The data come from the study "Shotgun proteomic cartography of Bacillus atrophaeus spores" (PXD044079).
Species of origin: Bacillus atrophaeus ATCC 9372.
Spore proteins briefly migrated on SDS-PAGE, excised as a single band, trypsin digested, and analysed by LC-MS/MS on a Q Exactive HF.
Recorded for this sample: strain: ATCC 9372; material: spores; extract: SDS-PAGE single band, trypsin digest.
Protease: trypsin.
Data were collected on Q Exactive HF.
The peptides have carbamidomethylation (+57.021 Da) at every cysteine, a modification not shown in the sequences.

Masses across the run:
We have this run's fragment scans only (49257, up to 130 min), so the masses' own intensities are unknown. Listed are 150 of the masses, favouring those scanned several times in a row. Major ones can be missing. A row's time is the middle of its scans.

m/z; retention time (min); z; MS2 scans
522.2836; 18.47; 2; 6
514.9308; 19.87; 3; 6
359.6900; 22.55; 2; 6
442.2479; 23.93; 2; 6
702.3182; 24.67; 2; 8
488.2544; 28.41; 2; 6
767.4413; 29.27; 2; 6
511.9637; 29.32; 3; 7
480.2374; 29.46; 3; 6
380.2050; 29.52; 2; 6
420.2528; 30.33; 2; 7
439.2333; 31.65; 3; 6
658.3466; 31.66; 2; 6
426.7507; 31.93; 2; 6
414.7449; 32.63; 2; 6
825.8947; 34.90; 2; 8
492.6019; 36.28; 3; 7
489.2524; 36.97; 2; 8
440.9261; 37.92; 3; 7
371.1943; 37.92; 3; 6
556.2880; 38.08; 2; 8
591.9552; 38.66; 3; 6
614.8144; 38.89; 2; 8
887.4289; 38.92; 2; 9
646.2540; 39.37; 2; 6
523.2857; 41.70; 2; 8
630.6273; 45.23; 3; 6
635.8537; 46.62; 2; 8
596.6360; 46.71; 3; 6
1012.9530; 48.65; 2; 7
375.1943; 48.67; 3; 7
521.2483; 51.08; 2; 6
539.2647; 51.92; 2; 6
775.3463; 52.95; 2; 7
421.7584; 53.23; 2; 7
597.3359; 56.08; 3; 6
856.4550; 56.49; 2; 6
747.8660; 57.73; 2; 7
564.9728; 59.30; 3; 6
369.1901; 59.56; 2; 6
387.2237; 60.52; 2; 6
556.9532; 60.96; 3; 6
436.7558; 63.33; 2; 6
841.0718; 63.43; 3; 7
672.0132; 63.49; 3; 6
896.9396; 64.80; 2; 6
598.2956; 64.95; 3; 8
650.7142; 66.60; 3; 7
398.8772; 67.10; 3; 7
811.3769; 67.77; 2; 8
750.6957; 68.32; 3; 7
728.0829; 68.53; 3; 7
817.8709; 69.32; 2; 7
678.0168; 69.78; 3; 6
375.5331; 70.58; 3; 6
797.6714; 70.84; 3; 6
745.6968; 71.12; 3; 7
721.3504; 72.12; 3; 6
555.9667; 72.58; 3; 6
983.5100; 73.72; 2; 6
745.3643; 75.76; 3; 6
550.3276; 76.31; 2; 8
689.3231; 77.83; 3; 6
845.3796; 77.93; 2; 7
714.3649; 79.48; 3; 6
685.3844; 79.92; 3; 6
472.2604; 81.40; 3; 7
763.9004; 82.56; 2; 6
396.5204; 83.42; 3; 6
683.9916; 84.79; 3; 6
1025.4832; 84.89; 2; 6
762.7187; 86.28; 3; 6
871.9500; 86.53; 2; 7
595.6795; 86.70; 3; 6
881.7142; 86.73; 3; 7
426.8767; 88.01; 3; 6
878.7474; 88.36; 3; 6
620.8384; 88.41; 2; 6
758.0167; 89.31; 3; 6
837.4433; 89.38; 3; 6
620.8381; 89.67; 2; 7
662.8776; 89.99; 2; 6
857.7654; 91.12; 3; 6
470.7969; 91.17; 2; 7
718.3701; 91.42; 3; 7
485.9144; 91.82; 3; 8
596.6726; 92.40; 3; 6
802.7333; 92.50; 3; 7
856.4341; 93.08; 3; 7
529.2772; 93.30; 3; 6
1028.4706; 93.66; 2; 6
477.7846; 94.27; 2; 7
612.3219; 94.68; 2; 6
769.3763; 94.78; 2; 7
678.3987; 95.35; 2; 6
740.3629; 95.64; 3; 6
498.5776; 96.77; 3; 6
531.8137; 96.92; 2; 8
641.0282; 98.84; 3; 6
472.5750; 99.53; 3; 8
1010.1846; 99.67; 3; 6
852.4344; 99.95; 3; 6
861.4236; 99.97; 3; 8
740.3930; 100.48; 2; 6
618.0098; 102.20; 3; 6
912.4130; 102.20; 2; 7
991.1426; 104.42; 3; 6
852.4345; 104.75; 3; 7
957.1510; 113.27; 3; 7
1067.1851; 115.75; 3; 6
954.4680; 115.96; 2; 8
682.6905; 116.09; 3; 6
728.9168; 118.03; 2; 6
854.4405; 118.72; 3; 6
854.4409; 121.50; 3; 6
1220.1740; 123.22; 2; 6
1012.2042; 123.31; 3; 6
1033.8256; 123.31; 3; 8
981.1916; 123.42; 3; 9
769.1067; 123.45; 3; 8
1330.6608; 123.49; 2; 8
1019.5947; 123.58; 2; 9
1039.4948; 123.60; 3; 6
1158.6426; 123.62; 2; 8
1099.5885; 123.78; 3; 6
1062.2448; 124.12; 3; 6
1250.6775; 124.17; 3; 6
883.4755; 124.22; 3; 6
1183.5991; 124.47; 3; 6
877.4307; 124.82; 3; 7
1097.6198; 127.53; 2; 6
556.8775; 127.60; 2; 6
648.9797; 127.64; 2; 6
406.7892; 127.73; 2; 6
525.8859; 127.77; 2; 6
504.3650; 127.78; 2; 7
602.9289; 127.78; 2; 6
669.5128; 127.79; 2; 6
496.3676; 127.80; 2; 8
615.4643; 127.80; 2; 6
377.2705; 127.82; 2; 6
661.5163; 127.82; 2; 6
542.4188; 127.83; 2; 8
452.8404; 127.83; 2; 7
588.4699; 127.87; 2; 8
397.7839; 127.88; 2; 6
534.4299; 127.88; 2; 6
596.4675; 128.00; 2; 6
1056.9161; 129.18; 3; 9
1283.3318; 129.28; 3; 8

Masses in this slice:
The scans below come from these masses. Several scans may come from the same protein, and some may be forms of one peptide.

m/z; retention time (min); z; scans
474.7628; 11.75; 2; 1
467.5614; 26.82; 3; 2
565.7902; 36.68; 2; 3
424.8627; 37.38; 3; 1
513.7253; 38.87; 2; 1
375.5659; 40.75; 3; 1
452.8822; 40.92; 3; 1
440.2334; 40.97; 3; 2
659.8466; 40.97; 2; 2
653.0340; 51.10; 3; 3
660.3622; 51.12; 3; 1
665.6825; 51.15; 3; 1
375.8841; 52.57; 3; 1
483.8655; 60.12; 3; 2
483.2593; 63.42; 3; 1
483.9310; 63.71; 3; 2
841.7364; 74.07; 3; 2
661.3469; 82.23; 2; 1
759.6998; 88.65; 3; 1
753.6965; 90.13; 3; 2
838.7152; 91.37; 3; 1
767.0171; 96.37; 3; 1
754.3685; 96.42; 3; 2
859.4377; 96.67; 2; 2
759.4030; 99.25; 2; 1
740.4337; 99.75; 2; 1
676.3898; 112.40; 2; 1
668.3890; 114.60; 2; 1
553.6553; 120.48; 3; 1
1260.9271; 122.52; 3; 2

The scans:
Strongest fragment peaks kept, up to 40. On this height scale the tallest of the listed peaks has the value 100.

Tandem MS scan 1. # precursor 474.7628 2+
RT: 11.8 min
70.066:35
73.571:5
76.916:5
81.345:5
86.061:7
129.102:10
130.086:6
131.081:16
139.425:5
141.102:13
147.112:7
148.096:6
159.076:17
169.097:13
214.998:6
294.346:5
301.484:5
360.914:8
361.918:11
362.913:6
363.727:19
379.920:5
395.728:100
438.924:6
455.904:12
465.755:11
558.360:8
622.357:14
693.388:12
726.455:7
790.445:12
Sequence: GTPASIM[Oxidation]KK
How sure: almost certain, 99%
Runners-up: n/a
Source protein: NAD-disulfide oxidoreductase (BATR1942_13880, A0ABM5M0M1)
Marked peaks: 395.728 (y(7)^2); 70.066 (immonium P); 363.727 (y(7)-CH4SO^2); 159.076 (b(2)); 131.081 (a(2)); 622.357 (y(5)); 169.097 (PA internal); 141.102 (PA-CO internal); 693.388 (y(6)); 790.445 (y(7)); 465.755 (prec-H2O^2); 129.102 (y(1)-H2O); 558.360 (y(5)-CH4SO); 147.112 (y(1)); 130.086 (y(1)-NH3)

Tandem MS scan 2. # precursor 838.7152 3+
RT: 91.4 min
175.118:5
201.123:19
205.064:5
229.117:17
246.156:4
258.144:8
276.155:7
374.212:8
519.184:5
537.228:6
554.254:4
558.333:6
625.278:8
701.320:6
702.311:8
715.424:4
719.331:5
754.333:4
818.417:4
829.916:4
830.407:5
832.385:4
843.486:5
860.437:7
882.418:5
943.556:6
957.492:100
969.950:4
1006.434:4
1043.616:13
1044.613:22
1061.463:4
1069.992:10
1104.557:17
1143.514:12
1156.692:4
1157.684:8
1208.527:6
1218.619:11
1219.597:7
Sequence: VEFSNFEFNKQFDKESFDEK
How sure: highly likely, 90%
Runners-up: n/a
Source protein: Lipoprotein (BATR1942_21055, A0ABM5M4P2)
Marked peaks: 201.123 (a(2)); 229.117 (b(2)); 1143.514 (y(18)^2); 1069.992 (y(17)^2); 258.144 (y(2)-H2O); 625.278 (y(5)); 276.155 (y(2)); 882.418 (y(7)); 754.333 (y(6)); 1061.463 (y(17)-NH3^2)
Probably co-isolated: LGEGTNFPGNMALGAAR (2+), giving 175.118 (y(1)); 246.156 (y(2)); 374.212 (y(4)); 558.333 (y(6)); 719.331 (b(7)); 860.437 (y(9)); 957.492 (y(10)); 1104.557 (y(11))

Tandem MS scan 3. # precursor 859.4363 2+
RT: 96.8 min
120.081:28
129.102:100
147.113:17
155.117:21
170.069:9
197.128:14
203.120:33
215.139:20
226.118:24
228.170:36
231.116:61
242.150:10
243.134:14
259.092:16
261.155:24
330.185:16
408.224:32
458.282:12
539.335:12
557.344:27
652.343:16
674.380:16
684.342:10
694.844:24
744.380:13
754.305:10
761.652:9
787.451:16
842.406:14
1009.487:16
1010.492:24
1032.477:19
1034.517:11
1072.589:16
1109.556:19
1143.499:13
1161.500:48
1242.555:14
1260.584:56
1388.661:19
Sequence: VMVKVEFSNFEFNK
How sure: almost certain, 99%
Runners-up: n/a
Source protein: Lipoprotein (BATR1942_21055, A0ABM5M4P2)
Marked peaks: 129.102 (y(1)-H2O); 231.116 (b(2)); 1260.584 (y(10)); 1161.500 (y(9)); 228.170 (VK internal); 203.120 (a(2)); 408.224 (y(3)); 120.081 (immonium F); 557.344 (b(5)); 694.844 (y(11)^2); 261.155 (y(2)); 1388.661 (y(11)); 1032.477 (y(8)); 147.113 (y(1)); 330.185 (b(3)); 1242.555 (y(10)-H2O); 1143.499 (y(9)-H2O); 744.380 (y(12)^2); 458.282 (b(4)); 539.335 (b(5)-H2O); 1034.517 (b(9)); 684.342 (y(5))

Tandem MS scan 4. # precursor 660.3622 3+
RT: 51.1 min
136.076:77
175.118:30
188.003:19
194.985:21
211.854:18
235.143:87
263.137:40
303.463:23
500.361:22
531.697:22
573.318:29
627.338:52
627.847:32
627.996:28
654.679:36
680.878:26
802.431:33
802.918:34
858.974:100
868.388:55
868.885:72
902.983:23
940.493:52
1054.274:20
Sequence: VYLENPKKDQNQVILR with a sodium ion in place of a proton (+21.982 Da) (unlocalised)
How sure: about even, 40%
Runners-up: n/a
Source protein: Lipoprotein (BATR1942_21055, A0ABM5M4P2), if the peptide is right
Marked peaks: 858.974 (y(14)^2); 235.143 (a(2)); 136.076 (immonium Y); 627.338 (y(15)^3); 940.493 (y(15)^2); 263.137 (b(2)); 654.679 (prec-NH3^3); 802.431 (y(13)^2); 175.118 (y(1)); 680.878 (y(11)^2); 902.983 (b(15)^2); 500.361 (y(4))

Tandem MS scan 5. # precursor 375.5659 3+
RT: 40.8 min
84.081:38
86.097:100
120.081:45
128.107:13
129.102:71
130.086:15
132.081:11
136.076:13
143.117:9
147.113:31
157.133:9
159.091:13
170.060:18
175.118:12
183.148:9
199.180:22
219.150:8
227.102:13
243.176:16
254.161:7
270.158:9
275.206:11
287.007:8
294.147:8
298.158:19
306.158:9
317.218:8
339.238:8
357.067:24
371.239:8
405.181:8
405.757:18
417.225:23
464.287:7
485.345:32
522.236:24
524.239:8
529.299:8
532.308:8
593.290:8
Sequence: WKPEVPIKK
How sure: highly likely, 85%
Runners-up: n/a
Source protein: Transporter involved in K+ efflux (BATR1942_02545, A0ABN3Z7I8)
Marked peaks: 86.097 (immonium L/I); 129.102 (y(1)-H2O); 84.081 (immonium K-NH3); 485.345 (y(4)); 147.113 (y(1)); 298.158 (b(2)-NH3); 405.757 (y(7)^2); 243.176 (y(4)^2); 130.086 (y(1)-NH3); 159.091 (immonium W); 275.206 (y(2)); 339.238 (PIK internal)

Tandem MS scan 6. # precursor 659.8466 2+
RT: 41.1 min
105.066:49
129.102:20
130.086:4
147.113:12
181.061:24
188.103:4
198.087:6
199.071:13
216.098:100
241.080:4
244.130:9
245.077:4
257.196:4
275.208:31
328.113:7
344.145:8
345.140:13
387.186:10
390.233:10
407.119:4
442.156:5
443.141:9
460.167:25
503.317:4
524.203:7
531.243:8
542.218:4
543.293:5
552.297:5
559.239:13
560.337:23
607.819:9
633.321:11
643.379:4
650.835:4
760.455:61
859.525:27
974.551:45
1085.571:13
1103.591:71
Sequence: SQEDVVTGLDKK
How sure: almost certain, 99%
Runners-up: n/a
Source protein: Lipoprotein (BATR1942_21055, A0ABM5M4P2)
Marked peaks: 216.098 (b(2)); 1103.591 (y(10)); 760.455 (y(7)); 974.551 (y(9)); 275.208 (y(2)); 859.525 (y(8)); 460.167 (b(4)); 560.337 (y(5)); 129.102 (y(1)-H2O); 345.140 (b(3)); 559.239 (b(5)); 199.071 (b(2)-NH3); 147.113 (y(1)); 390.233 (y(3)); 387.186 (TGLD internal); 443.141 (b(4)-NH3); 607.819 (y(11)-NH3^2); 244.130 (DK internal); 531.243 (a(5)); 344.145 (EDV internal); 328.113 (b(3)-NH3); 198.087 (b(2)-H2O); 442.156 (b(4)-H2O); 543.293 (y(10)-H2O^2); 552.297 (y(10)^2); 130.086 (y(1)-NH3); 245.077 (ED internal); 650.835 (prec-H2O^2); 257.196 (y(2)-H2O); 503.317 (y(4)); 188.103 (a(2)); 643.379 (y(6)-H2O)

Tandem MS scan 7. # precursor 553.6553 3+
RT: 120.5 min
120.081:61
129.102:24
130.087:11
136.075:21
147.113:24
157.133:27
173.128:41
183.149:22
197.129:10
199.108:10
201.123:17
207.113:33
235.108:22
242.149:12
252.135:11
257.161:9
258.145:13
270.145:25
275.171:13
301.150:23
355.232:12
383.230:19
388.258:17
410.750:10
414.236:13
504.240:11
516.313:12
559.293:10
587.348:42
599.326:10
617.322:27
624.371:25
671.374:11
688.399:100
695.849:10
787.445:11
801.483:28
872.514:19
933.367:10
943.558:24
Sequence: FSPTAIVAAITAQIQK
How sure: almost certain, 99%
Runners-up: n/a
Source protein: mRNA interferase (BATR1942_21070, A0ABN3ZIS6)
Marked peaks: 688.399 (y(6)); 120.081 (immonium F); 587.348 (y(5)); 207.113 (a(2)); 801.483 (y(7)); 617.322 (b(6)); 270.145 (PTA internal); 943.558 (y(9)); 129.102 (y(1)-H2O); 147.113 (y(1)); 301.150 (TAQ internal); 235.108 (b(2)); 383.230 (PTAI internal); 872.514 (y(8)); 388.258 (y(3)); 258.145 (y(2)-NH3); 414.236 (ITAQ internal); 275.171 (y(2)); 355.232 (AIVA internal); 516.313 (y(4)); 242.149 (QI internal); 787.445 (b(8)); 130.087 (y(1)-NH3); 671.374 (y(6)-NH3); 504.240 (b(5)); 252.135 (PTA-H2O internal); 599.326 (b(6)-H2O); 199.108 (PT internal); 257.161 (y(2)-H2O)

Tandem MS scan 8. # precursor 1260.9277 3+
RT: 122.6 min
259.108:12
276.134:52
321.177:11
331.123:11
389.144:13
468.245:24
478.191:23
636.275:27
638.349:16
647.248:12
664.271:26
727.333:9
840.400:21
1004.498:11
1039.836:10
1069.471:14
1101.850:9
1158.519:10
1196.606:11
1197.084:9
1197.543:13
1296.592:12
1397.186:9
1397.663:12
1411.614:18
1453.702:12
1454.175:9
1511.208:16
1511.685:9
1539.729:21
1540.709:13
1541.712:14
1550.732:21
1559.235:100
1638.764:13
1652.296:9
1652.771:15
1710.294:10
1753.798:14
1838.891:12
Sequence: FQSDWPNNSSQVYLFESLVKDVQNDSDAVFSSK
How sure: highly likely, 90%
Runners-up: n/a
Source protein: Lipoprotein (BATR1942_21055, A0ABM5M4P2)
Marked peaks: 1559.235 (y(28)^2); 276.134 (b(2)); 636.275 (a(5)); 664.271 (b(5)); 468.245 (y(4)); 478.191 (b(4)); 1539.729 (y(14)); 840.400 (y(8)); 1550.732 (y(28)-NH3^2); 1411.614 (y(13)); 638.349 (y(6)); 1069.471 (y(10)); 389.144 (SDW internal); 1197.543 (y(11)); 1296.592 (y(12)); 259.108 (b(2)-NH3); 647.248 (b(5)-NH3); 1838.891 (y(17)); 1453.702 (y(26)^2); 321.177 (y(3)); 331.123 (QSD internal); 1652.296 (y(29)^2)

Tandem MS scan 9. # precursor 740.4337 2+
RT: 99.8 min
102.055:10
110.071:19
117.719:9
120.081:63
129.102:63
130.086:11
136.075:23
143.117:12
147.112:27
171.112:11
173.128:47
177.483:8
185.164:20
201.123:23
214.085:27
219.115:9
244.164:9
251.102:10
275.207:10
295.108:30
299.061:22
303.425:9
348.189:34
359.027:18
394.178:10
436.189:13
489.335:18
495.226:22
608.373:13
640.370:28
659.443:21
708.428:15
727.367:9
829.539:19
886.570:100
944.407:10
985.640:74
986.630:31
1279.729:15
Sequence: SLFM[Oxidation]VGGIGLTLKK
How sure: almost certain, 99%
Runners-up: n/a
Source protein: NAD-disulfide oxidoreductase (BATR1942_13880, A0ABM5M0M1)
Marked peaks: 886.570 (y(9)); 985.640 (y(10)); 129.102 (y(1)-H2O); 120.081 (immonium F); 173.128 (a(2)); 348.189 (b(3)); 295.108 (FM[Oxidation] internal); 640.370 (y(12)^2); 147.112 (y(1)); 201.123 (b(2)); 495.226 (b(4)); 659.443 (y(6)); 829.539 (y(8)); 489.335 (y(4)); 708.428 (prec-CH4SO^2); 1279.729 (y(12)); 608.373 (y(12)-CH4SO^2); 143.117 (GI-CO internal); 130.086 (y(1)-NH3); 171.112 (GI internal); 275.207 (y(2)); 394.178 (FM[Oxidation]V internal)

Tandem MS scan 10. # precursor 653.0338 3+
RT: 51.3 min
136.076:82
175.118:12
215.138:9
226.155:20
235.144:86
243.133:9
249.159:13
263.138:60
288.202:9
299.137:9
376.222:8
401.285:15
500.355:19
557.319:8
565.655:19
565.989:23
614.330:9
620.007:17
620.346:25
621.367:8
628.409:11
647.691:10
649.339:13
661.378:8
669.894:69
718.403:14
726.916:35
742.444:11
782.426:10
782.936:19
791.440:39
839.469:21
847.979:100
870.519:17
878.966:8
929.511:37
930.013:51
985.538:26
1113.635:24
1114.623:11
Sequence: VYLENPKKDQNQVILR
How sure: almost certain, 99%
Runners-up: n/a
Source protein: Lipoprotein (BATR1942_21055, A0ABM5M4P2)
Marked peaks: 847.979 (y(14)^2); 235.144 (a(2)); 136.076 (immonium Y); 669.894 (y(11)^2); 263.138 (b(2)); 930.013 (y(15)^2 13C); 791.440 (y(13)^2); 929.511 (y(15)^2); 726.916 (y(12)^2); 985.538 (y(8)); 620.346 (y(15)^3 13C); 1113.635 (y(9)); 565.989 (y(14)^3 13C); 839.469 (y(14)-NH3^2); 226.155 (PK internal); 565.655 (y(14)^3); 500.355 (y(4)); 870.519 (y(7)); 620.007 (y(15)^3); 401.285 (y(3)); 718.403 (y(12)-NH3^2); 175.118 (y(1)); 628.409 (y(5)); 782.426 (y(13)-H2O^2); 288.202 (y(2)); 243.133 (LE internal); 215.138 (LE-CO internal); 621.367 (y(10)^2); 661.378 (y(11)-NH3^2); 376.222 (b(3)); 557.319 (y(9)^2)

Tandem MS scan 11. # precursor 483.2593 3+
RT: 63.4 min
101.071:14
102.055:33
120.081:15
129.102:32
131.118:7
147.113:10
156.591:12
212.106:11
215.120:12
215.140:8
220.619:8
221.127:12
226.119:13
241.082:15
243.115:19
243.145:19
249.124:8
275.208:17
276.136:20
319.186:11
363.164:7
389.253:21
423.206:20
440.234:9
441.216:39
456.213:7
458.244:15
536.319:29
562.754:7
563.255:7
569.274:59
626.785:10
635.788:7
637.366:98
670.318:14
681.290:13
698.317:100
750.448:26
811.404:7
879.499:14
Sequence: M[Oxidation]LPT[Dehydrated]QEITFNKK
How sure: about even, 60%
Runners-up: n/a
Source protein: Lipoprotein (BATR1942_21055, A0ABM5M4P2), if the peptide is right
Marked peaks: 698.317 (b(6)); 637.366 (y(5)); 569.274 (b(5)); 441.216 (b(4)); 102.055 (immonium E); 129.102 (y(1)-H2O); 536.319 (y(4)); 750.448 (y(6)); 389.253 (y(3)); 423.206 (b(4)-H2O); 243.145 (NK internal); 243.115 (b(2)-H2O); 275.208 (y(2)); 120.081 (immonium F); 670.318 (a(6)); 879.499 (y(7)); 101.071 (immonium Q); 681.290 (b(6)-NH3); 221.127 (TF-CO internal); 319.186 (y(5)^2); 147.113 (y(1)); 249.124 (TF internal); 215.140 (IT internal); 363.164 (TFN internal); 811.404 (b(7))

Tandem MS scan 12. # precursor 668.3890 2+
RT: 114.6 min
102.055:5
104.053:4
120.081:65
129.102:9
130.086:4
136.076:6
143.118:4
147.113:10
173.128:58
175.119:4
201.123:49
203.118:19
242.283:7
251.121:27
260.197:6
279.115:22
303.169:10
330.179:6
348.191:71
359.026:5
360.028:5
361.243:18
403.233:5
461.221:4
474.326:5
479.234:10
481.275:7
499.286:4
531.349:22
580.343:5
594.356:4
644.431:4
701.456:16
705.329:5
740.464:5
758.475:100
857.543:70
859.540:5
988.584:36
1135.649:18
Compared with scan 9, this peptide measures about 144.09 Da lighter. Recurring here: that scan's b(2), b(3) and y(1). Moved by the same mass: scan 9's y(12) to 1135.649 (y(11) here).
Sequence: SLFMVGGIGLTLK
How sure: almost certain, 99%
Runners-up: n/a
Source protein: NAD-disulfide oxidoreductase (BATR1942_13880, A0ABM5M0M1)
Marked peaks: 758.475 (y(8)); 348.191 (b(3)); 857.543 (y(9)); 120.081 (immonium F); 173.128 (a(2)); 201.123 (b(2)); 988.584 (y(10)); 251.121 (FM-CO internal); 531.349 (y(5)); 279.115 (FM internal); 1135.649 (y(11)); 361.243 (y(3)); 701.456 (y(7)); 479.234 (b(4)); 147.113 (y(1)); 129.102 (y(1)-H2O); 330.179 (b(3)-H2O); 260.197 (y(2)); 474.326 (y(4)); 740.464 (y(8)-H2O); 644.431 (y(6)); 130.086 (y(1)-NH3); 104.053 (immonium M); 461.221 (b(4)-H2O)

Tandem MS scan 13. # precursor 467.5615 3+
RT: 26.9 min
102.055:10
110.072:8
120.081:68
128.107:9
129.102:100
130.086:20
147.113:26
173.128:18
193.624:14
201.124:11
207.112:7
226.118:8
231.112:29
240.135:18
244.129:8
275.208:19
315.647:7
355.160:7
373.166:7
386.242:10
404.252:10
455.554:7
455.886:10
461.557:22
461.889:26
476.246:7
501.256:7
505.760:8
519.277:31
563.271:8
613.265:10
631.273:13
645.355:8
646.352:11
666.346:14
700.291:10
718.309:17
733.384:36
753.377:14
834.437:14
Sequence: QFDKESFDEKK
How sure: almost certain, 99%
Runners-up: n/a
Source protein: Lipoprotein (BATR1942_21055, A0ABM5M4P2)
Marked peaks: 129.102 (y(1)-H2O); 120.081 (immonium F); 519.277 (y(4)); 147.113 (y(1)); 461.889 (prec-NH3^3); 461.557 (prec-H2O^3); 130.086 (y(1)-NH3); 275.208 (y(2)); 718.309 (b(6)-NH3); 753.377 (y(6)); 666.346 (y(5)); 193.624 (y(3)-H2O^2); 631.273 (b(5)-NH3); 404.252 (y(3)); 102.055 (immonium E); 386.242 (y(3)-H2O); 505.760 (y(8)^2); 244.129 (DK internal); 563.271 (y(9)^2); 315.647 (b(5)-H2O^2)

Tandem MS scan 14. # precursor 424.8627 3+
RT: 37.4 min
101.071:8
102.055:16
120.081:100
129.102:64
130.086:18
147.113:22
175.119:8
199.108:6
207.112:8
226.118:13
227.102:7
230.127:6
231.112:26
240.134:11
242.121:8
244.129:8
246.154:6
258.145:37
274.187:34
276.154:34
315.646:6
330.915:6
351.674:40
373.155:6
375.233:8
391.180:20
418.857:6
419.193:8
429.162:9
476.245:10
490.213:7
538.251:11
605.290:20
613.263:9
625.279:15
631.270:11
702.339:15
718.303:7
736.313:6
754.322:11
Relative to scan 13, this peptide measures about 128.10 Da lighter. Shared peaks include that scan's y(1). Shifted by that mass: scan 13's y(3) to 276.154 (y(2) here), y(4) to 391.180 (y(3) here), y(5) to 538.251 (y(4) here), y(6) to 625.279 (y(5) here).
Sequence: QFDKESFDEK
How sure: almost certain, 99%
Runners-up: n/a
Source protein: Lipoprotein (BATR1942_21055, A0ABM5M4P2)
Marked peaks: 120.081 (immonium F); 129.102 (y(1)-H2O); 258.145 (y(2)-H2O); 276.154 (y(2)); 147.113 (y(1)); 391.180 (y(3)); 130.086 (y(1)-NH3); 102.055 (immonium E); 625.279 (y(5)); 631.270 (b(5)-NH3); 538.251 (y(4)); 754.322 (y(6)); 419.193 (prec-H2O^3 13C); 101.071 (a(1)); 244.129 (DK internal); 718.303 (b(6)-NH3); 490.213 (b(8)-H2O^2); 736.313 (y(6)-H2O); 418.857 (prec-H2O^3); 315.646 (b(5)-H2O^2); 373.155 (b(3)-H2O)

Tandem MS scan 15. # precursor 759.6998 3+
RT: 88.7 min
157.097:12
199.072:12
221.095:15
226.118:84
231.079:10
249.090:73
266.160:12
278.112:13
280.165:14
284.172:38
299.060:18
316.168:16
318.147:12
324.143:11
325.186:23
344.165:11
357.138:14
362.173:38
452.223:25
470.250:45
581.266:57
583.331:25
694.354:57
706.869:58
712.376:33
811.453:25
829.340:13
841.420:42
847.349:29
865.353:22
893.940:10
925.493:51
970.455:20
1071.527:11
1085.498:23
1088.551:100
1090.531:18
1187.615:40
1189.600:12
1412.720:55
Sequence: M[Oxidation]TIETGSEPQVYNVEIWHK
How sure: almost certain, 99%
Runners-up: n/a
Source protein: Lipoprotein (BATR1942_21055, A0ABM5M4P2)
Marked peaks: 1088.551 (y(8)); 226.118 (PQ internal); 249.090 (b(2)); 706.869 (y(11)^2); 1412.720 (y(11)); 925.493 (y(7)); 470.250 (y(3)); 1187.615 (y(9)); 362.173 (b(3)); 284.172 (y(2)); 712.376 (y(5)); 847.349 (b(8)-H2O); 583.331 (y(4)); 325.186 (PQV internal); 865.353 (b(8)); 221.095 (a(2)); 278.112 (YN internal); 266.160 (y(2)-H2O); 344.165 (b(3)-H2O); 324.143 (WH internal); 1071.527 (y(8)-NH3); 231.079 (b(2)-H2O); 893.940 (y(15)^2)
Probably co-isolated: IKENTEDDSYDEFLENYR (3+), giving 452.223 (y(3)); 581.266 (y(4)); 694.354 (y(5)); 841.420 (y(6)); 970.455 (y(7))

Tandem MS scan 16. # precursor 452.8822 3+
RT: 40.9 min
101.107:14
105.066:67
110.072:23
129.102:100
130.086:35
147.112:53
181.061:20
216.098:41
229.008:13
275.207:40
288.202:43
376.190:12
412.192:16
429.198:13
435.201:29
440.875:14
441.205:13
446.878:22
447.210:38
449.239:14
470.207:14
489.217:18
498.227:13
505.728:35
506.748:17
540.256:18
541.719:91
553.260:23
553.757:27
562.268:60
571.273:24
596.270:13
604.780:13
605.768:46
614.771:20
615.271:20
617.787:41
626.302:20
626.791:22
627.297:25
Sequence: SQEDVVTGLDKK with a calcium ion in place of two protons (+37.947 Da) (unlocalised)
How sure: about even, 40%
Runners-up: n/a
Source protein: Lipoprotein (BATR1942_21055, A0ABM5M4P2), if the peptide is right
Marked peaks: 129.102 (y(1)-H2O); 562.268 (y(10)-H2O^2); 147.112 (y(1)); 605.768 (b(11)^2); 216.098 (b(2)); 275.207 (y(2)); 447.210 (prec-NH3^3); 130.086 (y(1)-NH3); 627.297 (y(11)-NH3^2 13C); 571.273 (y(10)^2); 446.878 (prec-H2O^3); 626.791 (y(11)-NH3^2); 626.302 (y(11)-H2O^2); 506.748 (y(9)^2); 101.107 (immonium K)

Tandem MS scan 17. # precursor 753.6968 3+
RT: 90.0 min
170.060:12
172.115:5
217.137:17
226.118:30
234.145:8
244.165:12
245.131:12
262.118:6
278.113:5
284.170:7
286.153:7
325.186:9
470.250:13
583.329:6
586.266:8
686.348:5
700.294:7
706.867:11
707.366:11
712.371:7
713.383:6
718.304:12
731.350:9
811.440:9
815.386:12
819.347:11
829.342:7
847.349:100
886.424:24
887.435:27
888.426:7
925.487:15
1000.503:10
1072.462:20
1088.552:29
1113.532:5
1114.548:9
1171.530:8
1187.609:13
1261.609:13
Sequence: M[Oxidation]TIE[Dehydrated]TGSEPQVYNVEIWHK
How sure: less likely, 25%
Runners-up: M[Oxidation]TIETGS[Dehydrated]EPQVYNVEIWHK (less likely, 20%); M[Oxidation]T[Dehydrated]IETGSEPQVYNVEIWHK (less likely, 20%); M[Oxidation]TIET[Dehydrated]GSEPQVYNVEIWHK (less likely, 20%)
Source protein: Lipoprotein (BATR1942_21055, A0ABM5M4P2)
Marked peaks (top candidate): 847.349 (b(8)); 226.118 (PQ internal); 1088.552 (y(8)); 1072.462 (b(10)); 925.487 (y(7)); 470.250 (y(3)); 1187.609 (y(9)); 718.304 (b(7)); 819.347 (a(8)); 707.366 (y(11)^2 13C); 706.867 (y(11)^2); 325.186 (PQV internal); 811.440 (y(6)); 1171.530 (b(11)); 712.371 (y(5)); 700.294 (b(7)-H2O); 284.170 (y(2)); 829.342 (b(8)-H2O); 583.329 (y(4)); 278.113 (YN internal)

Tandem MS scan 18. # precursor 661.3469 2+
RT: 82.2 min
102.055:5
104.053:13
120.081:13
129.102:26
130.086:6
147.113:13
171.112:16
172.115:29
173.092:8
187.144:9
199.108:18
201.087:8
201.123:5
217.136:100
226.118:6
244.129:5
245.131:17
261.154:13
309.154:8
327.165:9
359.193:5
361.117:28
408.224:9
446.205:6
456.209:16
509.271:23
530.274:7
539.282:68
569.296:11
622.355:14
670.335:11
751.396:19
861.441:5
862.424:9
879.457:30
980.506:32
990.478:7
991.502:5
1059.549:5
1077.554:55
Sequence: MLPTQEITFNK
How sure: almost certain, 99%
Runners-up: n/a
Source protein: Lipoprotein (BATR1942_21055, A0ABM5M4P2)
Marked peaks: 217.136 (a(2)); 539.282 (y(9)^2); 1077.554 (y(9)); 980.506 (y(8)); 879.457 (y(7)); 129.102 (y(1)-H2O); 509.271 (y(4)); 751.396 (y(6)); 199.108 (PT internal); 245.131 (b(2)); 456.209 (PTQE internal); 171.112 (PT-CO internal); 622.355 (y(5)); 104.053 (immonium M); 120.081 (immonium F); 147.113 (y(1)); 261.154 (y(2)); 569.296 (PTQEI internal); 862.424 (y(7)-NH3); 327.165 (PTQ internal); 408.224 (y(3)); 309.154 (PTQ-H2O internal); 530.274 (y(9)-H2O^2); 130.086 (y(1)-NH3); 1059.549 (y(9)-H2O); 102.055 (immonium E); 861.441 (y(7)-H2O); 244.129 (y(2)-NH3)

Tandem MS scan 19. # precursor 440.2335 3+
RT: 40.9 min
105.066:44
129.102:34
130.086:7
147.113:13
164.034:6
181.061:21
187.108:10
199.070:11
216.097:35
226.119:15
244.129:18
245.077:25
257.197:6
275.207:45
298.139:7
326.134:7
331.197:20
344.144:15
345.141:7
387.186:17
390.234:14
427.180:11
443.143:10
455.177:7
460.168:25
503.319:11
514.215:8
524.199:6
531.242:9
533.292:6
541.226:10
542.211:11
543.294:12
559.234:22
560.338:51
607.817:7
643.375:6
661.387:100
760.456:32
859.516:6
The same neutral mass as scan 6, in a different charge state and at about the same time. Recurring here: that scan's b(5), y(1), y(2), y(3), y(4), y(5), y(7) and y(8).
Sequence: SQEDVVTGLDKK
How sure: almost certain, 99%
Runners-up: n/a
Source protein: Lipoprotein (BATR1942_21055, A0ABM5M4P2)
Marked peaks: 661.387 (y(6)); 560.338 (y(5)); 275.207 (y(2)); 216.097 (b(2)); 129.102 (y(1)-H2O); 760.456 (y(7)); 245.077 (ED internal); 460.168 (b(4)); 559.234 (b(5)); 331.197 (y(6)^2); 244.129 (DK internal); 387.186 (TGLD internal); 344.144 (EDV internal); 390.234 (y(3)); 147.113 (y(1)); 543.294 (y(10)-H2O^2); 199.070 (b(2)-NH3); 542.211 (b(5)-NH3); 503.319 (y(4)); 541.226 (b(5)-H2O); 187.108 (y(3)-NH3^2); 443.143 (b(4)-NH3); 531.242 (a(5)); 130.086 (y(1)-NH3); 607.817 (y(11)-NH3^2); 326.134 (EDV-H2O internal); 345.141 (b(3)); 643.375 (y(6)-H2O); 257.197 (y(2)-H2O); 859.516 (y(8))

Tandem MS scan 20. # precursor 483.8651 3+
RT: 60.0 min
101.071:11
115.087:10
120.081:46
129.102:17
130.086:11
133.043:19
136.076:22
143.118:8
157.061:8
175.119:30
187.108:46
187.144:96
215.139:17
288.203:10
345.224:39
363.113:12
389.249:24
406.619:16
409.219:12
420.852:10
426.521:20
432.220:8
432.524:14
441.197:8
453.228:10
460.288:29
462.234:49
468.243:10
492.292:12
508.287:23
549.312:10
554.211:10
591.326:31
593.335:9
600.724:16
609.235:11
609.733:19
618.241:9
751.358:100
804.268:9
Sequence: DVQNDSDAVFSSK, carrying a calcium ion in place of two protons (+37.947 Da) at an undetermined site
How sure: about even, 40%
Runners-up: n/a
Source protein: Lipoprotein (BATR1942_21055, A0ABM5M4P2), if the peptide is right
Marked peaks: 120.081 (immonium F); 187.108 (a(2)); 609.733 (y(11)-NH3^2); 129.102 (y(1)-H2O); 101.071 (immonium Q); 609.235 (y(11)-H2O^2); 130.086 (y(1)-NH3); 549.312 (y(5)-H2O); 554.211 (y(10)^2); 468.243 (y(4)); 618.241 (y(11)^2)

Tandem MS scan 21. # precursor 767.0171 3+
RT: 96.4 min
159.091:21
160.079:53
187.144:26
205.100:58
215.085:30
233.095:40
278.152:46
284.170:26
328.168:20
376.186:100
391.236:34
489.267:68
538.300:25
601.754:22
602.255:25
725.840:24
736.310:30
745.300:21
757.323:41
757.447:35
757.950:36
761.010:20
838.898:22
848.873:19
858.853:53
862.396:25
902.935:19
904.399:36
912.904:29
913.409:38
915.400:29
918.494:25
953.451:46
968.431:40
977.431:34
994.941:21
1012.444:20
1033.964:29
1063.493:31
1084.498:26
Sequence: MTIETGSEPQVYNVEIWHK with a calcium ion in place of two protons (+37.947 Da) (unlocalised)
How sure: about even, 40%
Runners-up: n/a
Source protein: Lipoprotein (BATR1942_21055, A0ABM5M4P2), if the peptide is right
Marked peaks: 205.100 (a(2)); 968.431 (y(16)-H2O^2); 233.095 (b(2)); 913.409 (y(15)^2 13C); 904.399 (y(15)-NH3^2); 977.431 (y(16)^2); 215.085 (b(2)-H2O); 1033.964 (y(17)^2); 912.904 (y(15)^2); 284.170 (y(2)); 1084.498 (y(18)^2); 862.396 (y(14)^2); 725.840 (y(11)^2); 159.091 (immonium W); 328.168 (b(3)-H2O); 761.010 (prec-H2O^3)

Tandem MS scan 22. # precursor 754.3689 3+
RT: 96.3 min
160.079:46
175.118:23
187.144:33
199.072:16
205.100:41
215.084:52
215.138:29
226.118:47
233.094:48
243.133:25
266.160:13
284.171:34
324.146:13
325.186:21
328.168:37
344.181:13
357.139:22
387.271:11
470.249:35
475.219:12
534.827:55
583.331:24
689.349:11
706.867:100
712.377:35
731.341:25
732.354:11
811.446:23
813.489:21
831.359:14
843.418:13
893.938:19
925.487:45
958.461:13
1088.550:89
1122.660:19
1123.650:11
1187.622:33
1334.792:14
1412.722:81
Relative to scan 15, the neutral mass is about 15.99 Da lighter. Recurring here: scan 15's y(4), y(5), y(7), y(8), y(9), y(11), y(11)^2 and y(15)^2. Shifted by that mass: scan 15's b(2) to 233.094.
Sequence: MTIETGSEPQVYNVEIWHK
How sure: almost certain, 99%
Runners-up: n/a
Source protein: Lipoprotein (BATR1942_21055, A0ABM5M4P2)
Marked peaks: 706.867 (y(11)^2); 1088.550 (y(8)); 1412.722 (y(11)); 215.084 (b(2)-H2O); 233.094 (b(2)); 226.118 (PQ internal); 925.487 (y(7)); 205.100 (a(2)); 328.168 (b(3)-H2O); 470.249 (y(3)); 712.377 (y(5)); 284.171 (y(2)); 1187.622 (y(9)); 187.144 (TI-CO internal); 215.138 (TI internal); 243.133 (IE internal); 583.331 (y(4)); 811.446 (y(6)); 325.186 (PQV internal); 893.938 (y(15)^2); 831.359 (b(8)-H2O); 266.160 (y(2)-H2O); 324.146 (WH internal); 958.461 (y(16)^2); 843.418 (y(14)^2); 344.181 (TIE internal); 475.219 (b(4))

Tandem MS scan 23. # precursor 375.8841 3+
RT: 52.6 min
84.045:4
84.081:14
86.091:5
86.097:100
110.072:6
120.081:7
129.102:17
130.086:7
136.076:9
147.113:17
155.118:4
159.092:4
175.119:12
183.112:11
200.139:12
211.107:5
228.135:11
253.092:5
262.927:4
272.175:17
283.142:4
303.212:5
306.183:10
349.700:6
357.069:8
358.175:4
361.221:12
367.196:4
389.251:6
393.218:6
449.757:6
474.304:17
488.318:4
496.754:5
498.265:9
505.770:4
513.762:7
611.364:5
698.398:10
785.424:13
Sequence: LNLSSHISVR
How sure: almost certain, 99%
Runners-up: n/a
Source protein: YqfN (BATR1942_10900, A0ABN3ZFR3)
Marked peaks: 86.097 (immonium L/I); 474.304 (y(4)); 785.424 (y(7)); 175.119 (y(1)); 200.139 (a(2)); 361.221 (y(3)); 228.135 (b(2)); 306.183 (y(5)^2); 698.398 (y(6)); 498.265 (b(5)-NH3); 393.218 (y(7)^2); 449.757 (y(8)^2); 110.072 (immonium H); 349.700 (y(6)^2); 611.364 (y(5)); 211.107 (b(2)-NH3)

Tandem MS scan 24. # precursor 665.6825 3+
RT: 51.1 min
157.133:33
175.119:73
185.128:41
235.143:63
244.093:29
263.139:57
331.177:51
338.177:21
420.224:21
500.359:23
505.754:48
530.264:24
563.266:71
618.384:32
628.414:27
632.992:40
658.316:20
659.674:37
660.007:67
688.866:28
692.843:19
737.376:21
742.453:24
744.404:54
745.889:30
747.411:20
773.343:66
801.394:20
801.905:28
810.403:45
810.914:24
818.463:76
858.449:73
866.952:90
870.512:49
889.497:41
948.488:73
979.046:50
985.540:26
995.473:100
Sequence: unidentified

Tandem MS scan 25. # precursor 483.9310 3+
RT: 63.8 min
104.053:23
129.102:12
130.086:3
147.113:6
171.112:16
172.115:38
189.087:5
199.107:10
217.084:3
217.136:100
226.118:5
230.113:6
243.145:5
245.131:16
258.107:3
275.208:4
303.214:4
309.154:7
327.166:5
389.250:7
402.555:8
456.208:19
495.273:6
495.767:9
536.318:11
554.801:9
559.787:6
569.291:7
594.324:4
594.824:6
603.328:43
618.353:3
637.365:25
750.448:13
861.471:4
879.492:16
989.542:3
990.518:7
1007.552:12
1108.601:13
Against scan 18, the neutral mass is about 128.09 Da heavier. The peaks in common include scan 18's b(2) and y(1). Shifted by that mass: scan 18's y(2) to 389.250 (y(3) here), y(3) to 536.318 (y(4) here), y(4) to 637.365 (y(5) here), y(5) to 750.448 (y(6) here), y(6) to 879.492 (y(7) here).
Sequence: MLPTQEITFNKK
How sure: almost certain, 99%
Runners-up: n/a
Source protein: Lipoprotein (BATR1942_21055, A0ABM5M4P2)
Marked peaks: 217.136 (a(2)); 603.328 (y(10)^2); 637.365 (y(5)); 104.053 (immonium M); 456.208 (PTQE internal); 171.112 (PT-CO internal); 245.131 (b(2)); 879.492 (y(7)); 1108.601 (y(9)); 750.448 (y(6)); 129.102 (y(1)-H2O); 1007.552 (y(8)); 536.318 (y(4)); 199.107 (PT internal); 495.767 (y(8)-NH3^2); 554.801 (y(9)^2); 402.555 (y(10)^3); 309.154 (PTQ-H2O internal); 389.250 (y(3)); 990.518 (y(8)-NH3); 569.291 (PTQEI internal); 594.824 (y(10)-H2O^2 13C); 495.273 (y(8)-H2O^2); 230.113 (TQ internal); 147.113 (y(1)); 327.166 (PTQ internal); 243.145 (NK internal); 594.324 (y(10)-H2O^2); 275.208 (y(2)); 130.086 (y(1)-NH3); 258.107 (QE internal); 989.542 (y(8)-H2O)

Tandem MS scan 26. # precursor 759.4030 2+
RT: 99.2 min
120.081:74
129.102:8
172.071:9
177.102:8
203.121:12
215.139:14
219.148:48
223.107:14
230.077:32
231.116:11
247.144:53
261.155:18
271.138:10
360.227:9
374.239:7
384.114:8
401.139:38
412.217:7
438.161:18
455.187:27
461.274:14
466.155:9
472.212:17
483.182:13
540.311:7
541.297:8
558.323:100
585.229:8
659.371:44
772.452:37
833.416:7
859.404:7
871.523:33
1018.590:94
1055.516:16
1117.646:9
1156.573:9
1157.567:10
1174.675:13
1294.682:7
Sequence: NDNGVFVLTPSLNK
How sure: almost certain, 99%
Runners-up: n/a
Source protein: Lipoprotein (BATR1942_21055, A0ABM5M4P2)
Marked peaks: 558.323 (y(5)); 1018.590 (y(9)); 120.081 (immonium F); 247.144 (VF internal); 219.148 (VF-CO internal); 659.371 (y(6)); 401.139 (b(4)); 772.452 (y(7)); 871.523 (y(8)); 230.077 (b(2)); 261.155 (y(2)); 461.274 (y(4)); 215.139 (LT internal); 1174.675 (y(11)); 483.182 (b(5)-NH3); 271.138 (NGV internal); 360.227 (FVL internal); 172.071 (NG internal); 541.297 (y(5)-NH3); 384.114 (b(4)-NH3); 129.102 (y(1)-H2O); 374.239 (y(3)); 540.311 (y(5)-H2O); 412.217 (PSLN internal)

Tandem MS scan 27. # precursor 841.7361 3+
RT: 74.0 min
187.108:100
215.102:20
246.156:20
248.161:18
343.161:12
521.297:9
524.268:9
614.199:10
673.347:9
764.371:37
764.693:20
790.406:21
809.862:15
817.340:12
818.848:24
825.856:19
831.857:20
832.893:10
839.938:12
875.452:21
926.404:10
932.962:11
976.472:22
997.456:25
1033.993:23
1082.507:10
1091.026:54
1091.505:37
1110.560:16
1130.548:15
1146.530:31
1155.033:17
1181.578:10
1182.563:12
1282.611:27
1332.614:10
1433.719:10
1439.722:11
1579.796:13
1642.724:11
Sequence: DVQNDSDAVFSSKESKYVFETK
How sure: almost certain, 99%
Runners-up: n/a
Source protein: Lipoprotein (BATR1942_21055, A0ABM5M4P2)
Marked peaks: 187.108 (a(2)); 1091.026 (y(19)^2); 1146.530 (y(20)-NH3^2); 1033.993 (y(18)^2); 976.472 (y(17)^2); 875.452 (y(15)^2); 790.406 (y(13)^2); 215.102 (b(2)); 248.161 (y(2)); 1155.033 (y(20)^2); 1579.796 (y(13)); 839.938 (y(14)^2); 343.161 (b(3)); 932.962 (y(16)^2); 1082.507 (y(19)-NH3^2); 673.347 (y(11)^2); 524.268 (y(4))

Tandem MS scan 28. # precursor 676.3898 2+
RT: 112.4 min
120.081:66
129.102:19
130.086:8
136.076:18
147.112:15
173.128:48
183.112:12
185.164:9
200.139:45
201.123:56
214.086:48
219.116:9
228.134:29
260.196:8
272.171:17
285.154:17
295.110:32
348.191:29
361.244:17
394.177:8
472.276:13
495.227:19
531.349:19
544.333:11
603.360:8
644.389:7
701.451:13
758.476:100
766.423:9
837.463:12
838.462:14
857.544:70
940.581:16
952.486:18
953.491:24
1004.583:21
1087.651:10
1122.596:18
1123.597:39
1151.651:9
Compared with scan 12, this peptide measures about 16.00 Da heavier. The peaks in common include that scan's b(3), y(1), y(2), y(3), y(5), y(7), y(8) and y(9). Shifted by that mass: scan 12's b(4) to 495.227, y(10) to 1004.583, y(11) to 1151.651.
Sequence: SLFM[Oxidation]VGGIGLTLK
How sure: almost certain, 99%
Runners-up: n/a
Source protein: NAD-disulfide oxidoreductase (BATR1942_13880, A0ABM5M0M1)
Marked peaks: 758.476 (y(8)); 857.544 (y(9)); 120.081 (immonium F); 201.123 (b(2)); 173.128 (a(2)); 295.110 (FM[Oxidation] internal); 348.191 (b(3)); 228.134 (GGI internal); 1004.583 (y(10)); 495.227 (b(4)); 531.349 (y(5)); 129.102 (y(1)-H2O); 361.244 (y(3)); 285.154 (GGIG internal); 940.581 (y(10)-CH4SO); 147.112 (y(1)); 701.451 (y(7)); 183.112 (b(2)-H2O); 1087.651 (y(11)-CH4SO); 1151.651 (y(11)); 394.177 (FM[Oxidation]V internal); 260.196 (y(2)); 130.086 (y(1)-NH3); 644.389 (prec-CH4SO^2)

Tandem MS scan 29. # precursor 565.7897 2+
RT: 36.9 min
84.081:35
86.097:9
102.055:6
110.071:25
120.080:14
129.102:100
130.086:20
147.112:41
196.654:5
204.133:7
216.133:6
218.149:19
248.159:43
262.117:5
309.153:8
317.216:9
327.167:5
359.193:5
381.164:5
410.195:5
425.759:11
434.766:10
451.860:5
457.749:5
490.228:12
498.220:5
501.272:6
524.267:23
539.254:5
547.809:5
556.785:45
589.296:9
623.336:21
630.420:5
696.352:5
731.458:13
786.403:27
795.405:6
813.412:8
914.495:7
Sequence: ESKYVFETK
How sure: almost certain, 99%
Runners-up: n/a
Source protein: Lipoprotein (BATR1942_21055, A0ABM5M4P2)
Marked peaks: 129.102 (y(1)-H2O); 556.785 (prec-H2O^2); 248.159 (y(2)); 147.112 (y(1)); 84.081 (immonium K-NH3); 786.403 (y(6)); 524.267 (y(4)); 623.336 (y(5)); 130.086 (y(1)-NH3); 120.080 (immonium F); 490.228 (b(4)-H2O); 589.296 (b(5)-H2O); 914.495 (y(7)); 216.133 (SK internal); 501.272 (y(8)^2); 102.055 (a(1)); 457.749 (y(7)^2); 327.167 (b(3)-H2O); 359.193 (y(3)-H2O)

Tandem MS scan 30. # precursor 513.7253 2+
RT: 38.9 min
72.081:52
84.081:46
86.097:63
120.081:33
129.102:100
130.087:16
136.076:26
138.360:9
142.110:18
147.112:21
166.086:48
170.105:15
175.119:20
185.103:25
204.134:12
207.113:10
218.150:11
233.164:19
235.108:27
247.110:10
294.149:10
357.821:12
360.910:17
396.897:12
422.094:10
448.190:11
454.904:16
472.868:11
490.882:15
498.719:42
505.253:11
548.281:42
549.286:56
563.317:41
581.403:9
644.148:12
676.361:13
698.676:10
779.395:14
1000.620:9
Sequence: unidentified

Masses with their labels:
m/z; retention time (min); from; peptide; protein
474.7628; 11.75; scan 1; GTPASIM[Oxidation]KK; NAD-disulfide oxidoreductase (A0ABM5M0M1)
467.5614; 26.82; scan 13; QFDKESFDEKK; Lipoprotein (A0ABM5M4P2)
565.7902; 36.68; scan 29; ESKYVFETK; Lipoprotein (A0ABM5M4P2)
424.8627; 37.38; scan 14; QFDKESFDEK; Lipoprotein (A0ABM5M4P2)
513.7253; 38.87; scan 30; unknown; -
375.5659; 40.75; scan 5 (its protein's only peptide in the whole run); WKPEVPIKK; Transporter involved in K+ efflux (A0ABN3Z7I8) (rests on one peptide)
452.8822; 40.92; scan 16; SQEDVVTGLDKK, carrying a calcium ion in place of two protons (+37.947 Da) at an undetermined site (only a guess); Lipoprotein (A0ABM5M4P2), if the peptide is right
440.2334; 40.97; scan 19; SQEDVVTGLDKK; Lipoprotein (A0ABM5M4P2)
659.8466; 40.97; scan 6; SQEDVVTGLDKK; Lipoprotein (A0ABM5M4P2)
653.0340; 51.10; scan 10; VYLENPKKDQNQVILR; Lipoprotein (A0ABM5M4P2)
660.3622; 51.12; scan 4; VYLENPKKDQNQVILR + a sodium ion in place of a proton (+21.982 Da) (site open) (only a guess); Lipoprotein (A0ABM5M4P2), if the peptide is right
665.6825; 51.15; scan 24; unknown; -
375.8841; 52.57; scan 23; LNLSSHISVR; YqfN (A0ABN3ZFR3)
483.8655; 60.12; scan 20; DVQNDSDAVFSSK with a calcium ion in place of two protons (+37.947 Da) (unlocalised) (only a guess); Lipoprotein (A0ABM5M4P2), if the peptide is right
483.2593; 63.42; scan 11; M[Oxidation]LPT[Dehydrated]QEITFNKK (uncertain); Lipoprotein (A0ABM5M4P2), if the peptide is right
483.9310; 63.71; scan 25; MLPTQEITFNKK; Lipoprotein (A0ABM5M4P2)
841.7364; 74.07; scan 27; DVQNDSDAVFSSKESKYVFETK; Lipoprotein (A0ABM5M4P2)
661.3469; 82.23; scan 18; MLPTQEITFNK; Lipoprotein (A0ABM5M4P2)
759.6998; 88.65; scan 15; M[Oxidation]TIETGSEPQVYNVEIWHK; Lipoprotein (A0ABM5M4P2)
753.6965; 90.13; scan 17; M[Oxidation]TIE[Dehydrated]TGSEPQVYNVEIWHK (site uncertain); Lipoprotein (A0ABM5M4P2)
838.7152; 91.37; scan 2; VEFSNFEFNKQFDKESFDEK; Lipoprotein (A0ABM5M4P2)
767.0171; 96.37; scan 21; MTIETGSEPQVYNVEIWHK, carrying a calcium ion in place of two protons (+37.947 Da) at an undetermined site (only a guess); Lipoprotein (A0ABM5M4P2), if the peptide is right
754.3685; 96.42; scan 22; MTIETGSEPQVYNVEIWHK; Lipoprotein (A0ABM5M4P2)
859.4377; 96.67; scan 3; VMVKVEFSNFEFNK; Lipoprotein (A0ABM5M4P2)
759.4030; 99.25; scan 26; NDNGVFVLTPSLNK; Lipoprotein (A0ABM5M4P2)
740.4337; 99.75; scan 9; SLFM[Oxidation]VGGIGLTLKK; NAD-disulfide oxidoreductase (A0ABM5M0M1)
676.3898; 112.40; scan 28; SLFM[Oxidation]VGGIGLTLK; NAD-disulfide oxidoreductase (A0ABM5M0M1)
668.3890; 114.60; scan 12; SLFMVGGIGLTLK; NAD-disulfide oxidoreductase (A0ABM5M0M1)
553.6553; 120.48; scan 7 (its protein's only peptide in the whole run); FSPTAIVAAITAQIQK; mRNA interferase (A0ABN3ZIS6) (rests on one peptide)
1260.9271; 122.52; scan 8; FQSDWPNNSSQVYLFESLVKDVQNDSDAVFSSK; Lipoprotein (A0ABM5M4P2)

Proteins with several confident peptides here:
- Scans 1, 9, 12 and 28: 3 peptides of NAD-disulfide oxidoreductase (BATR1942_13880, A0ABM5M0M1). These scans cover residues 374-382 and 388-401 of its 407 residues.
- Scans 2, 3, 6, 8, 10, 13, 14, 15, 17, 18, 19, 22, 25, 26, 27 and 29: 13 peptides of Lipoprotein (BATR1942_21055, A0ABM5M4P2). These scans cover residues 25-36, 49-67, 74-103, 107-148, 156-167 and 183-207 of its 335 residues. Scans 4, 11, 16, 20 and 21 may belong here too.